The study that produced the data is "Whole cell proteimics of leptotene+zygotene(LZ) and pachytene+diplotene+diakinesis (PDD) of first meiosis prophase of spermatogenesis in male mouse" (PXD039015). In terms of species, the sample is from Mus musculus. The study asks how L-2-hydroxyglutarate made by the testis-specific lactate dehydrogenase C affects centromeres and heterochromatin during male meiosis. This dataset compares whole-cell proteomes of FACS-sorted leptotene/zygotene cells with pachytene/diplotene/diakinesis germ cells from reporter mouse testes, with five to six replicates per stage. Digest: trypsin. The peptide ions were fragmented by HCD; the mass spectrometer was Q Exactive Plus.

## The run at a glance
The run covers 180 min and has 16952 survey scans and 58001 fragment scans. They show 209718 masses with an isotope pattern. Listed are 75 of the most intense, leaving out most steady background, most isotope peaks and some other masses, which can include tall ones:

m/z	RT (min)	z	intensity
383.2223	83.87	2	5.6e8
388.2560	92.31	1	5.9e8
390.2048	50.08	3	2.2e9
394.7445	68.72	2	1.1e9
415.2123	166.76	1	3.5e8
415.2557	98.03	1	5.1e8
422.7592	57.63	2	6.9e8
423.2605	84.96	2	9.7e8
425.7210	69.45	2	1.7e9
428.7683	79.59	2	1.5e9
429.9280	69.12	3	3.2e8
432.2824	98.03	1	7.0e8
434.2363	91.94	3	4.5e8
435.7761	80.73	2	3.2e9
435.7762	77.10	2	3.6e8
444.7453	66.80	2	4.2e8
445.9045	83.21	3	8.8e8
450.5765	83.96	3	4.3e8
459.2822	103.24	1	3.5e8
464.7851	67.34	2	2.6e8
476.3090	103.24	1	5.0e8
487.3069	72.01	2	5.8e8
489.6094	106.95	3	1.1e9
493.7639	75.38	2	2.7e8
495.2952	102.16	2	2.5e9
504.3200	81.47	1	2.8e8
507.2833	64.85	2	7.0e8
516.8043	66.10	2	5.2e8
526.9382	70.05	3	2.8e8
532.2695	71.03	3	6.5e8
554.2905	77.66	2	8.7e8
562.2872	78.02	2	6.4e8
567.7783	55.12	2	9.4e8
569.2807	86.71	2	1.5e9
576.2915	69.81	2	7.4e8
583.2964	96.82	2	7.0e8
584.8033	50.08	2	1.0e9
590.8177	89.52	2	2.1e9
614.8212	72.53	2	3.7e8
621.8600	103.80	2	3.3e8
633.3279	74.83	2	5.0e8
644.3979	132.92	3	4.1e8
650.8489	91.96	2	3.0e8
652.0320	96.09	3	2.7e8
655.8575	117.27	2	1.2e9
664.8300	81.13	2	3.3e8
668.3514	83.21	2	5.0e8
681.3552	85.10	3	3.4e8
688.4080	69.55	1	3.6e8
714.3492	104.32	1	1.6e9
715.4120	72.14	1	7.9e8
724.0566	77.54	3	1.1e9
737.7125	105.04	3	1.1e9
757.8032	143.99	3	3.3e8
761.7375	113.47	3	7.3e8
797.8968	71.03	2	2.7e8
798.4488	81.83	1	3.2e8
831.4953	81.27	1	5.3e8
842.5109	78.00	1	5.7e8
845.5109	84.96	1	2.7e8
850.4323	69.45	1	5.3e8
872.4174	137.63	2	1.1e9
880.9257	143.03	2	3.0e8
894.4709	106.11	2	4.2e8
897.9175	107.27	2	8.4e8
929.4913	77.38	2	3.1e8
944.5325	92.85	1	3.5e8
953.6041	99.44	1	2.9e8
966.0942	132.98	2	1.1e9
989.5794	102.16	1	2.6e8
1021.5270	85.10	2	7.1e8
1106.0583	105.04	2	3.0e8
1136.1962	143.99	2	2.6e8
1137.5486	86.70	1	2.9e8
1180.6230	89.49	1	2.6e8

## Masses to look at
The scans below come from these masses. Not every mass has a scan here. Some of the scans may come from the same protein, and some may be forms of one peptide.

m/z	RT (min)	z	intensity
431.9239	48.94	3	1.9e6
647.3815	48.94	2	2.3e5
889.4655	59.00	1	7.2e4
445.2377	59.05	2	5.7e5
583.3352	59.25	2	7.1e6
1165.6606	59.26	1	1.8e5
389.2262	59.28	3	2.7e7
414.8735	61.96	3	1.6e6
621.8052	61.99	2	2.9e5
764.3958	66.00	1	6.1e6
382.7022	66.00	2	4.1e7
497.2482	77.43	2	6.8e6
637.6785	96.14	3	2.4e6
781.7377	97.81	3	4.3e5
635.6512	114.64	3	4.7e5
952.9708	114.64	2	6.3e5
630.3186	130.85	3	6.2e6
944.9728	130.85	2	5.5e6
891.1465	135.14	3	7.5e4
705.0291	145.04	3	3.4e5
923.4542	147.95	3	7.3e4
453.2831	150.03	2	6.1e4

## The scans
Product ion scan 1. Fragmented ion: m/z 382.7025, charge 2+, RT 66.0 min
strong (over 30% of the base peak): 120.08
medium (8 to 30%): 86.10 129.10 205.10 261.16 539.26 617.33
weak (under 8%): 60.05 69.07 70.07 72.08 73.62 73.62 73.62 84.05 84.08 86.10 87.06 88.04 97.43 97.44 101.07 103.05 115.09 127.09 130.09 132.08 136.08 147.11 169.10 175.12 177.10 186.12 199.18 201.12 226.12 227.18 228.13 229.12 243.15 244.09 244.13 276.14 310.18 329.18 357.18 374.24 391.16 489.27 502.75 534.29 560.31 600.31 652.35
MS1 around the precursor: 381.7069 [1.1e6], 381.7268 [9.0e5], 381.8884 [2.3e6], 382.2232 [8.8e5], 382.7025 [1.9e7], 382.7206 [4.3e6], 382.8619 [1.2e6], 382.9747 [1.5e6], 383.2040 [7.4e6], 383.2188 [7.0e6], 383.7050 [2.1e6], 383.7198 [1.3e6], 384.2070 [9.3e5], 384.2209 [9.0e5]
Fragment matches:
147.11 y1
261.16 y2
374.24 y3
489.27 y4
560.31 y5
617.33 y6
205.10 b2
276.14 b3
391.16 b4
129.10 y1-H2O
130.09 y1-NH3
243.15 y2-H2O
244.13 y2-NH3
600.31 y6-NH3
177.10 a2
201.12 DI-CO internal
228.13 IN internal
229.12 DI internal
244.09 GAD internal
357.18 GADI internal
84.08 imm. K-NH3
86.10 imm. L/I
87.06 imm. N
88.04 imm. D
120.08 imm. F
Likeliest peptide: FGADINK
Confidence in the match: 99%
From: Synaptonemal complex protein 3 (Sycp3, P70281)

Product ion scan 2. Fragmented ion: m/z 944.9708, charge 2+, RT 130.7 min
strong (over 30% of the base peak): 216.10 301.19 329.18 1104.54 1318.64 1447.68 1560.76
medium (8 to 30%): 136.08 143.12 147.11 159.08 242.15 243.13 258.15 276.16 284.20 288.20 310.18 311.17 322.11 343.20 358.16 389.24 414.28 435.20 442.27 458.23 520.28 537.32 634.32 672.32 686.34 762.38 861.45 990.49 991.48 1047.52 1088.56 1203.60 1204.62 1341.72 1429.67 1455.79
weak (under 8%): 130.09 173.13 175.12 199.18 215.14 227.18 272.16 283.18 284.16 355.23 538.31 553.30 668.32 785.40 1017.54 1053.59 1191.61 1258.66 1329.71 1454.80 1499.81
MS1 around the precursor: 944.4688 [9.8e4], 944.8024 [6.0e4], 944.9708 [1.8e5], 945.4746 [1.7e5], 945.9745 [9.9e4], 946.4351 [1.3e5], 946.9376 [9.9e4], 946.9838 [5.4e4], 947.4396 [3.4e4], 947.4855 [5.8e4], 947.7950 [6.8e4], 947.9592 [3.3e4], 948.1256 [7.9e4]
Fragment matches:
147.11 y1
276.16 y2
389.24 y3
520.28 y4
634.32 y5
762.38 y6
861.45 y7
990.49 y8
1047.52 y9
1104.54 y10
1203.60 y11
1318.64 y12
1447.68 y13
1560.76 y14
159.08 b2
216.10 b3
329.18 b4
442.27 b5
686.34 b7
785.40 b8
130.09 y1-NH3
258.15 y2-H2O
1429.67 y13-H2O
311.17 b4-H2O
553.30 b6-H2O
668.32 b7-H2O
301.19 a4
414.28 a5
199.18 II-CO internal
215.14 IE-CO internal
227.18 II internal
242.15 AGI internal
243.13 IE internal
284.20 GII internal
355.23 AGII internal
358.16 IED internal
Likeliest peptide: SAGIIEDVGGEVQNMLEK
Confidence in the match: 99%
From: Synaptonemal complex protein 3 (Sycp3, P70281)

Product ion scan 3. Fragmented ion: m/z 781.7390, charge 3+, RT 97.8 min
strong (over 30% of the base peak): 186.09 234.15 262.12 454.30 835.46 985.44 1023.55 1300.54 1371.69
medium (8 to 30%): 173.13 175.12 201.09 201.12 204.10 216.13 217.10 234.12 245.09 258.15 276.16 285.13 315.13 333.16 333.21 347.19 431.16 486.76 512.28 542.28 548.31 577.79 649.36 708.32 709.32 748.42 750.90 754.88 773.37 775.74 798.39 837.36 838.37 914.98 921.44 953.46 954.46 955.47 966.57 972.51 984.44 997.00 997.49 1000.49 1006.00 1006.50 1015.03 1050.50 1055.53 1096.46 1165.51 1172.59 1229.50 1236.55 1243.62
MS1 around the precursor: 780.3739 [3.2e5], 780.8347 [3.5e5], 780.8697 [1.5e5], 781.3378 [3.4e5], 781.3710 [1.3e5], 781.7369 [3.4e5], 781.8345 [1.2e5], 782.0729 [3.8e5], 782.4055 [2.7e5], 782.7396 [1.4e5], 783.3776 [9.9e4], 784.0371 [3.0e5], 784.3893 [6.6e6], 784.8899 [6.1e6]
Fragment matches:
234.15 y2
333.21 y3
548.31 y6
649.36 y7
748.42 y8
835.46 y9
972.51 y10
486.76 y10^2
914.98 y18^2
1015.03 y20^2
315.13 b3
1000.49 b9
1172.59 b11
1243.62 b12
1371.69 b13
754.88 b14^2
798.39 b15^2
1006.00 b20^2
1055.53 b21^2
216.13 y2-H2O
955.47 y10-NH3
542.28 b10-H2O^2
577.79 b11-H2O^2
997.00 b20-H2O^2
997.49 b20-NH3^2
775.74 prec-H2O^3
173.13 SL-CO internal
186.09 GQ internal
201.12 SL internal
258.15 VTG internal
1006.50 b20^2 isotope
Likeliest peptide: [Acetyl]-SGQSLTDRITAAQHSVTGSAVSK
Confidence in the match: 99%
From: Phosphatidylinositol-binding clathrin assembly protein (Picalm, Q7M6Y3)

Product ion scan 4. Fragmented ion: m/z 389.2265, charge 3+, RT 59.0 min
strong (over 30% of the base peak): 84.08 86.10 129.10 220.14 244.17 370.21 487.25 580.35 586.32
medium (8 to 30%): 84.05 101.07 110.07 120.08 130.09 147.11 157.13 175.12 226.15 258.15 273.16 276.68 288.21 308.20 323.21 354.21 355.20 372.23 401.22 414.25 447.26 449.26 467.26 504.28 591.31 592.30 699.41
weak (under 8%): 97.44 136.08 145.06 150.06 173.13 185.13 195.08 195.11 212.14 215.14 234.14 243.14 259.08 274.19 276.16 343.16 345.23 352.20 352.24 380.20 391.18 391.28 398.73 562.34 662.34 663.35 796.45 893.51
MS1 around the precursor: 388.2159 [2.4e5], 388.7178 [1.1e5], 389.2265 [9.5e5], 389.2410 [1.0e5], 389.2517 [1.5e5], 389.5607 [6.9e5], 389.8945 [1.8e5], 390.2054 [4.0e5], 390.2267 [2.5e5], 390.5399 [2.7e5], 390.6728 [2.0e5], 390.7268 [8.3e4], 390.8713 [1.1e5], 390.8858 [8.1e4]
Fragment matches:
147.11 y1
244.17 y2
372.23 y3
487.25 y4
586.32 y5
699.41 y6
796.45 y7
398.73 y7^2
893.51 y8
447.26 y8^2
145.06 b2
273.16 b3
370.21 b4
467.26 b5
234.14 b5^2
580.35 b6
129.10 y1-H2O
130.09 y1-NH3
226.15 y2-H2O
354.21 y3-H2O
355.20 y3-NH3
352.20 b4-H2O
449.26 b5-H2O
562.34 b6-H2O
195.11 PP internal
308.20 PPL internal
323.21 KPP internal
343.16 VDQ internal
84.05 imm. Q-NH3
84.08 imm. K-NH3
86.10 imm. L/I
101.07 imm. Q
Likeliest peptide: SGKPPLVDQPK
Confidence in the match: 99%
From: Synaptonemal complex protein 3 (Sycp3, P70281)

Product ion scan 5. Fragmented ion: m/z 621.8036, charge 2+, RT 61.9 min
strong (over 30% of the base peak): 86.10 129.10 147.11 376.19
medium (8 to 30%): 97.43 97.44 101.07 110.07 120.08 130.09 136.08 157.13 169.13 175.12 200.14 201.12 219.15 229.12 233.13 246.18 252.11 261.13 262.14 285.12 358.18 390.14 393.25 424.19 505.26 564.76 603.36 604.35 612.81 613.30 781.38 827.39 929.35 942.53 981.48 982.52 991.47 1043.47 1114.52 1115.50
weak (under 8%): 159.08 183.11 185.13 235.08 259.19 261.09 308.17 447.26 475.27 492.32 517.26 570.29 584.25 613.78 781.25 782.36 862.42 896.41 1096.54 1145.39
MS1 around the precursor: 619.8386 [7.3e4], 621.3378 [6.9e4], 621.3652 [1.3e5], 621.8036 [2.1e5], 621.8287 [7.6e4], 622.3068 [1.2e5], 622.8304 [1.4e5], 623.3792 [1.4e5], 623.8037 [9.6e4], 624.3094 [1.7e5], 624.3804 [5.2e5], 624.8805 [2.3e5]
Fragment matches:
147.11 y1
262.14 y2
505.26 y4
781.38 y6
896.41 y7
1043.47 y8
1114.52 y9
200.14 b2
981.48 b8
129.10 y1-H2O
130.09 y1-NH3
183.11 b2-NH3
612.81 prec-H2O^2
613.30 prec-NH3^2
120.08 imm. F
Likeliest peptide: KAFDFEKDDK
Confidence in the match: 99%
From: Synaptonemal complex protein 3 (Sycp3, P70281)

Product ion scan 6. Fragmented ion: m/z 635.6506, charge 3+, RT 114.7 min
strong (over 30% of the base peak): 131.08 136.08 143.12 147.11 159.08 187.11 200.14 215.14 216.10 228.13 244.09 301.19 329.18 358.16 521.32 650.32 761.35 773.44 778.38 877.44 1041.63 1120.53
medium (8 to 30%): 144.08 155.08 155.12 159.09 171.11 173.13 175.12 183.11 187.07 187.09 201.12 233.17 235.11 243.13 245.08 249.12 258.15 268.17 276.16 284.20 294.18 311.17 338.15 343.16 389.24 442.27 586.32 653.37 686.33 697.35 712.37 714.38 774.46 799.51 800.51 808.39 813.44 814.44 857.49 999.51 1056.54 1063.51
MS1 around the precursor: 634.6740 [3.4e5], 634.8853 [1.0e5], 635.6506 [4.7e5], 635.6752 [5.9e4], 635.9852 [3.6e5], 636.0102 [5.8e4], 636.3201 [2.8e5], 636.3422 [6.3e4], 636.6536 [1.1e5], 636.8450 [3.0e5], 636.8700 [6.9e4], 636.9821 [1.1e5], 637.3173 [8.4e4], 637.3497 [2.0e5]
Relative to scan 2, this peptide measures about 16.00 Da heavier. Recurring here: scan 2's b2, b3, b4, b5, b7, y1, y2 and y3. Shifted by that mass: that scan's y5 to 650.32, y6 to 778.38, y7 to 877.44, y9 to 1063.51, y10 to 1120.53.
Fragment matches:
147.11 y1
276.16 y2
389.24 y3
650.32 y5
778.38 y6
877.44 y7
1063.51 y9
1120.53 y10
159.08 b2
216.10 b3
329.18 b4
442.27 b5
686.33 b7
258.15 y2-H2O
586.32 y5-CH4SO
714.38 y6-CH4SO
761.35 y6-NH3
999.51 y9-CH4SO
1056.54 y10-CH4SO
311.17 b4-H2O
131.08 a2
301.19 a4
244.09 GGE internal
284.20 GII internal
343.16 VGGE internal
358.16 IED internal
Likeliest peptide: SAGIIEDVGGEVQNM[Oxidation]LEK
Confidence in the match: 99%
From: Synaptonemal complex protein 3 (Sycp3, P70281)

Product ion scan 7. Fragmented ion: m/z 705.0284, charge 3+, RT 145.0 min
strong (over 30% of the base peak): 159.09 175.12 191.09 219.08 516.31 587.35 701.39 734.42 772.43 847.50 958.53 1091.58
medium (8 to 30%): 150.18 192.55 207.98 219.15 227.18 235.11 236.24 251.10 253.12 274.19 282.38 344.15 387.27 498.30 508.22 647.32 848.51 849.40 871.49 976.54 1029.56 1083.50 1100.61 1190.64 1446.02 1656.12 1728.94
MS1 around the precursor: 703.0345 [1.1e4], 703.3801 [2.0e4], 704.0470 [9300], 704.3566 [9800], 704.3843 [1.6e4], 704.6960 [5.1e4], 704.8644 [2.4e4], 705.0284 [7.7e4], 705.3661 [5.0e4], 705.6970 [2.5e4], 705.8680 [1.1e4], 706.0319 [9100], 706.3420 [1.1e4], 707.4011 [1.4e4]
Fragment matches:
175.12 y1
274.19 y2
387.27 y3
516.31 y4
587.35 y5
701.39 y6
772.43 y7
871.49 y8
958.53 y9
1100.61 y11
508.22 b4
849.40 b7
1083.50 b9
498.30 y4-H2O
235.11 YA internal
647.32 PLMYAA internal
159.09 imm. W
Likeliest peptide: YGWTPLMYAASVANAELVR selected as M+1
Confidence in the match: 99%
From: Ankyrin repeat, SAM and basic leucine zipper domain-containing protein 1 (Asz1, Q8VD46)

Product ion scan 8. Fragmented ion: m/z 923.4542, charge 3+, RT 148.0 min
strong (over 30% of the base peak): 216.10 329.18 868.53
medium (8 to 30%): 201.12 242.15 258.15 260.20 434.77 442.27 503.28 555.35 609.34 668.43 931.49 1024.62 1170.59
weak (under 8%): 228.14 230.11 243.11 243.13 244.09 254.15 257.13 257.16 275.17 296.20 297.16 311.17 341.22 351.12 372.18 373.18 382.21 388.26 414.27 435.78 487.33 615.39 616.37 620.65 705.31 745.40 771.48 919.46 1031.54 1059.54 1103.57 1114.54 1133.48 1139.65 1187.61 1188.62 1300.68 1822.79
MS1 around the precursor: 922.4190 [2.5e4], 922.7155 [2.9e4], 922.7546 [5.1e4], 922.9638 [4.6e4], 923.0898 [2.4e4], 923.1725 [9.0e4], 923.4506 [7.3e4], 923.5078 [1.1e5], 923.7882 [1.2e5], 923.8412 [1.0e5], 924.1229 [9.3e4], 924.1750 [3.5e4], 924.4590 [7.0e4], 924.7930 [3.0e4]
Fragment matches:
275.17 y2
388.26 y3
503.28 y4
616.37 y5
745.40 y6
931.49 y7
1059.54 y8
1187.61 y9
1300.68 y10
228.14 b2
257.16 y2-H2O
258.15 y2-NH3
1170.59 y9-NH3
Likeliest peptide: LNNEYSQQFMNVLQQWELDIQK
Confidence in the match: 90%
From: Synaptonemal complex protein 3 (Sycp3, P70281)

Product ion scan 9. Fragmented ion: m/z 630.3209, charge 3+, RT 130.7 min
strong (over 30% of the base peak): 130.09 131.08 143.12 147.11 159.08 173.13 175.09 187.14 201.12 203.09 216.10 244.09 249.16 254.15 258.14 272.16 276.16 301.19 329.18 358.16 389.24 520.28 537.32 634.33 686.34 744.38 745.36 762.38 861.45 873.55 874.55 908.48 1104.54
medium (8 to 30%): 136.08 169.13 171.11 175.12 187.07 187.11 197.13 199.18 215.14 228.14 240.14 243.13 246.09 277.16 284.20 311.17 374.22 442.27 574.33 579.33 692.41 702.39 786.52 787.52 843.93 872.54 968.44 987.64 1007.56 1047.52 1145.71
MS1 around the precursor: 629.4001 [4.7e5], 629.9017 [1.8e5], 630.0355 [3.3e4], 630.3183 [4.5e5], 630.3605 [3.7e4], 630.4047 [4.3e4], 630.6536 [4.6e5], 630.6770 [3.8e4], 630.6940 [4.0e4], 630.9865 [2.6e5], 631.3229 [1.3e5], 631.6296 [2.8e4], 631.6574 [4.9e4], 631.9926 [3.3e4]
The same neutral mass as scan 2, in a different charge state and at about the same time. The peaks in common include scan 2's y2, y3, y4, y5, y6, y7, y9 and y10.
Fragment matches:
147.11 y1
276.16 y2
389.24 y3
520.28 y4
634.33 y5
762.38 y6
861.45 y7
1047.52 y9
1104.54 y10
159.08 b2
216.10 b3
329.18 b4
442.27 b5
686.34 b7
130.09 y1-NH3
258.14 y2-H2O
744.38 y6-H2O
745.36 y6-NH3
311.17 b4-H2O
131.08 a2
301.19 a4
143.12 GI-CO internal
171.11 GI internal
187.07 GE internal
215.14 IE-CO internal
228.14 VQ internal
243.13 IE internal
244.09 GGE internal
246.09 NM internal
284.20 GII internal
358.16 IED internal
Likeliest peptide: SAGIIEDVGGEVQNMLEK
Confidence in the match: 99%
From: Synaptonemal complex protein 3 (Sycp3, P70281)

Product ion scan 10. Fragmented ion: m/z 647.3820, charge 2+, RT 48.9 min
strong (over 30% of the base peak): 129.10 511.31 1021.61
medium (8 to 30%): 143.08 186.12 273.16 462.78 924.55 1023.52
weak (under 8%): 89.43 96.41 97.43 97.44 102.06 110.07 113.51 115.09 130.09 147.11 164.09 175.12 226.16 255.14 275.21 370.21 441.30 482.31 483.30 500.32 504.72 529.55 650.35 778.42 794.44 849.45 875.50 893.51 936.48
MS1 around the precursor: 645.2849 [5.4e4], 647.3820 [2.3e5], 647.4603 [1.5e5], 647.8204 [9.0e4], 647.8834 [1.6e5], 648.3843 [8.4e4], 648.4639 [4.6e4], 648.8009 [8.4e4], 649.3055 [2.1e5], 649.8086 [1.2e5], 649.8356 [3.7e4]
Against scan 4, this peptide measures about 128.09 Da heavier. Shared peaks include scan 4's b3, b4 and y1. Shifted by that mass, divided by the ion's charge: that scan's y3 to 500.32 (y4 here), y7 to 924.55 (y8 here), y7^2 to 462.78 (y8^2 here), y8 to 1021.61 (y9 here), y8^2 to 511.31 (y9^2 here).
Fragment matches:
147.11 y1
275.21 y2
500.32 y4
924.55 y8
462.78 y8^2
1021.61 y9
511.31 y9^2
273.16 b3
370.21 b4
794.44 b8
129.10 y1-H2O
130.09 y1-NH3
483.30 y4-NH3
255.14 b3-H2O
186.12 GK internal
226.16 KP internal
650.35 PPLVDQ internal
Likeliest peptide: SGKPPLVDQPKK
Confidence in the match: 90%
From: Synaptonemal complex protein 3 (Sycp3, P70281)

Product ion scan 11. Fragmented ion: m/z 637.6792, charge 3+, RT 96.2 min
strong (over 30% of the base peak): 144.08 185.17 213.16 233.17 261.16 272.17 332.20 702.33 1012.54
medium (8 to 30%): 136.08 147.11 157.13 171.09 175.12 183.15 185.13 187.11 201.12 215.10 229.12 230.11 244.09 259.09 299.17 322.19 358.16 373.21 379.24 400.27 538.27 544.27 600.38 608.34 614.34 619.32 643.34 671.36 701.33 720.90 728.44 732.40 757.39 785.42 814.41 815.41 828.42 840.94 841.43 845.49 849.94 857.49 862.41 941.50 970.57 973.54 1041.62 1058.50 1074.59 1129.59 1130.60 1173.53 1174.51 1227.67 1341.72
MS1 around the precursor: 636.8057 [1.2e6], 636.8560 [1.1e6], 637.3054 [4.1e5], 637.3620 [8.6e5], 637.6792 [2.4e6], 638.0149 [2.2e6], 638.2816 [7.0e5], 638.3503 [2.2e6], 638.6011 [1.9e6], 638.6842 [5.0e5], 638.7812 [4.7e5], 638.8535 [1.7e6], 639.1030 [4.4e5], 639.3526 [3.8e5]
Fragment matches:
175.12 y1
272.17 y2
400.27 y3
728.44 y6
857.49 y7
970.57 y8
1041.62 y9
1227.67 y11
614.34 y11^2
1341.72 y12
671.36 y12^2
720.90 y13^2
785.42 y14^2
849.94 y15^2
213.16 b2
840.94 y15-H2O^2
841.43 y15-NH3^2
185.17 a2
358.16 VEE internal
Likeliest peptide: LVEEVNGEALESQLKPR
Confidence in the match: 99%
From: Exonuclease 3'-5' domain-containing protein 2 (Exd2, Q8VEG4)
Likely interfering peptide: FIALANVGNPEK, 2+, precursor 636.86. Ions: y1 147.11, b2 261.16, b3 332.20, y3 373.21, y5 544.27, y6 643.34, y7 757.39, y8 828.42, y9 941.50, y10 1012.54

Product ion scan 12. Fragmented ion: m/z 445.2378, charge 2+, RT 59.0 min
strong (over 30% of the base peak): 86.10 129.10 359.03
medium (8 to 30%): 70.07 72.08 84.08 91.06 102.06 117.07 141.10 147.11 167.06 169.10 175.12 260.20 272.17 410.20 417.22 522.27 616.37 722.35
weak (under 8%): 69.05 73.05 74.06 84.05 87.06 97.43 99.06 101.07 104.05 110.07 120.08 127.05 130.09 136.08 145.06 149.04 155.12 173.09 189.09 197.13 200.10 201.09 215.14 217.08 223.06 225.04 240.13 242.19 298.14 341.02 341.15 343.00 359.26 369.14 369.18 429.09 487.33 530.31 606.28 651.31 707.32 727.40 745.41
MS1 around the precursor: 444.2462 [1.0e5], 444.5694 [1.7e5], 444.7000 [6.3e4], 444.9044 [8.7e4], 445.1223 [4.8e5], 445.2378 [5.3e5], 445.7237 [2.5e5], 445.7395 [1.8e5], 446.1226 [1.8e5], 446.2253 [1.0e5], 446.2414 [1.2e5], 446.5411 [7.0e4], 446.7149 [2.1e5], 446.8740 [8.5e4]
Fragment matches:
147.11 y1
260.20 y2
359.26 y3
487.33 y4
616.37 y5
745.41 y6
145.06 b2
129.10 y1-H2O
130.09 y1-NH3
242.19 y2-H2O
727.40 y6-H2O
127.05 b2-H2O
117.07 a2
72.08 imm. V
84.05 imm. E-H2O
84.08 imm. K-NH3
86.10 imm. L/I
101.07 imm. Q
102.06 imm. E
Likeliest peptide: GSEEQVLK
Confidence in the match: 99%
From: Ankyrin repeat, SAM and basic leucine zipper domain-containing protein 1 (Asz1, Q8VD46)

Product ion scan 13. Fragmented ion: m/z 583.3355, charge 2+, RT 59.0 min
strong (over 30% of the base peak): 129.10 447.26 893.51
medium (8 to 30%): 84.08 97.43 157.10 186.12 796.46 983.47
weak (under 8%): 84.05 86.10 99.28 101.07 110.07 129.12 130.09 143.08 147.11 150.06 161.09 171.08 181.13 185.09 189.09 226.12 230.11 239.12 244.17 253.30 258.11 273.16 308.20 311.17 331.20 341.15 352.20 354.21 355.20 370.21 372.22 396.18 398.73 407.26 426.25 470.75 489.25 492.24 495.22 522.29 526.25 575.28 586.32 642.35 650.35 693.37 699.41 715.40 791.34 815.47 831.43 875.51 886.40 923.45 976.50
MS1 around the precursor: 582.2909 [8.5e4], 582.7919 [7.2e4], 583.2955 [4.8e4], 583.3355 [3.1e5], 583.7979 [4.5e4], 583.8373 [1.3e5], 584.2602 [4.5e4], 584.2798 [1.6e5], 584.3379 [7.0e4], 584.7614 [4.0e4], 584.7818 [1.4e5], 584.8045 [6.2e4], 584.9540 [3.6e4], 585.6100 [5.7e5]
Same neutral mass as scan 4, at another charge and at about the same time. Recurring here: scan 4's y2, y3, y5, y6, y7, y7^2, y8 and y8^2.
Fragment matches:
147.11 y1
244.17 y2
372.22 y3
586.32 y5
699.41 y6
796.46 y7
398.73 y7^2
893.51 y8
447.26 y8^2
273.16 b3
370.21 b4
129.10 y1-H2O
130.09 y1-NH3
354.21 y3-H2O
355.20 y3-NH3
352.20 b4-H2O
308.20 PPL internal
341.15 DQP internal
407.26 PPLV internal
522.29 PPLVD internal
650.35 PPLVDQ internal
84.05 imm. Q-NH3
84.08 imm. K-NH3
86.10 imm. L/I
101.07 imm. Q
Likeliest peptide: SGKPPLVDQPK
Confidence in the match: 99%
From: Synaptonemal complex protein 3 (Sycp3, P70281)

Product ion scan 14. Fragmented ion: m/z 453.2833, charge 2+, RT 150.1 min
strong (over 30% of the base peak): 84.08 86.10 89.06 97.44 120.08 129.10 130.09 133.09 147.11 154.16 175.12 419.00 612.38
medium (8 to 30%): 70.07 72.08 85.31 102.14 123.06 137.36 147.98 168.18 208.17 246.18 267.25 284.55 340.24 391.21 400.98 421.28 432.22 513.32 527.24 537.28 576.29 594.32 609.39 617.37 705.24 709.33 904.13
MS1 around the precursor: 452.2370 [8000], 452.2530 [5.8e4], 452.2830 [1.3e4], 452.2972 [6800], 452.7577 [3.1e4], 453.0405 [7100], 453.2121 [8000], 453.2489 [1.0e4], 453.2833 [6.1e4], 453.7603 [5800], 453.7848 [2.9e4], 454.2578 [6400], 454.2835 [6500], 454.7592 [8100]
Fragment matches:
147.11 y1
513.32 b4
612.38 b5
129.10 y1-H2O
130.09 y1-NH3
72.08 imm. V
84.08 imm. K-NH3
86.10 imm. L/I
120.08 imm. F
Likeliest peptide: KLRDVFK
Confidence in the match: 90%
From: Long-chain fatty acid transport protein 2 (Slc27a2, O35488)

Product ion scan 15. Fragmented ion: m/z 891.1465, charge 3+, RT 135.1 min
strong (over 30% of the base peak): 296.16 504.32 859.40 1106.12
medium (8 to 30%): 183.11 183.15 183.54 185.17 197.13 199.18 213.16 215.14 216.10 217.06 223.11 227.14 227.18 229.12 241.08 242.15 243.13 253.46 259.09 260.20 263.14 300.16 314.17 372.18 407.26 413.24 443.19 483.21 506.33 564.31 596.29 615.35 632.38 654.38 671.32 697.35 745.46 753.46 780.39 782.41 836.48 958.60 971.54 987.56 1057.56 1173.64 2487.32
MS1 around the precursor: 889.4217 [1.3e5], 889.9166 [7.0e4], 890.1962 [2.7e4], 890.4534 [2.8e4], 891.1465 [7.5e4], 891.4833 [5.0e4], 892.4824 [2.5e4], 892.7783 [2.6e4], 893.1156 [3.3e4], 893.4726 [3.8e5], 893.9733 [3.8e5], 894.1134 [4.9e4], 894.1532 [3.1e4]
Fragment matches:
260.20 y2
407.26 y3
504.32 y4
632.38 y5
745.46 y6
987.56 y8
1173.64 y9
227.18 b2
654.38 b6
753.46 b7
615.35 y5-NH3
836.48 b8-H2O
199.18 a2
300.16 AEV internal
Likeliest peptide: ILQAEVVTVSQEAEWNQIQPFLK selected as M+1
Confidence in the match: 90%
From: Exonuclease 3'-5' domain-containing protein 2 (Exd2, Q8VEG4)

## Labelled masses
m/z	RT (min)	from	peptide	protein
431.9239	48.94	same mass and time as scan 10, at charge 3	SGKPPLVDQPKK	Sycp3
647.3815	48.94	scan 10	SGKPPLVDQPKK	Sycp3
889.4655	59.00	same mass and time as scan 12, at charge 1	GSEEQVLK	Asz1
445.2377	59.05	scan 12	GSEEQVLK	Asz1
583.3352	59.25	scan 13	SGKPPLVDQPK	Sycp3
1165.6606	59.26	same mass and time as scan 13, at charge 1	SGKPPLVDQPK	Sycp3
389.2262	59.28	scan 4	SGKPPLVDQPK	Sycp3
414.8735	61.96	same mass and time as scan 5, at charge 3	KAFDFEKDDK	Sycp3
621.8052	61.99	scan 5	KAFDFEKDDK	Sycp3
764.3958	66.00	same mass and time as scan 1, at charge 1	FGADINK	Sycp3
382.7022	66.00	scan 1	FGADINK	Sycp3
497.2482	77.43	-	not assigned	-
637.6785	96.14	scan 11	LVEEVNGEALESQLKPR	Exd2
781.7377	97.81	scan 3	[Acetyl]-SGQSLTDRITAAQHSVTGSAVSK	Picalm
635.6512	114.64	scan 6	SAGIIEDVGGEVQNM[Oxidation]LEK	Sycp3
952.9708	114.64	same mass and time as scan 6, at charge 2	SAGIIEDVGGEVQNM[Oxidation]LEK	Sycp3
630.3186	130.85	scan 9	SAGIIEDVGGEVQNMLEK	Sycp3
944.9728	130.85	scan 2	SAGIIEDVGGEVQNMLEK	Sycp3
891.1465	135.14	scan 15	ILQAEVVTVSQEAEWNQIQPFLK selected as M+1	Exd2
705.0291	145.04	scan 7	YGWTPLMYAASVANAELVR selected as M+1	Asz1
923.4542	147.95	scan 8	LNNEYSQQFMNVLQQWELDIQK	Sycp3
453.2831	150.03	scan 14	KLRDVFK	Slc27a2

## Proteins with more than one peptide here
- Scans 1, 2, 4, 5, 6, 8, 9, 10 and 13: 6 peptides of Synaptonemal complex protein 3 (Sycp3, P70281). These scans cover residues 32-52, 77-101 and 139-160 of its 254 residues.
- Scans 7 and 12: 2 peptides of Ankyrin repeat, SAM and basic leucine zipper domain-containing protein 1 (Asz1, Q8VD46). These scans cover residues 78-96 and 123-130 of its 475 residues.
- Scans 11 and 15: 2 peptides of Exonuclease 3'-5' domain-containing protein 2 (Exd2, Q8VEG4). These scans cover residues 103-125 and 329-345 of its 650 residues.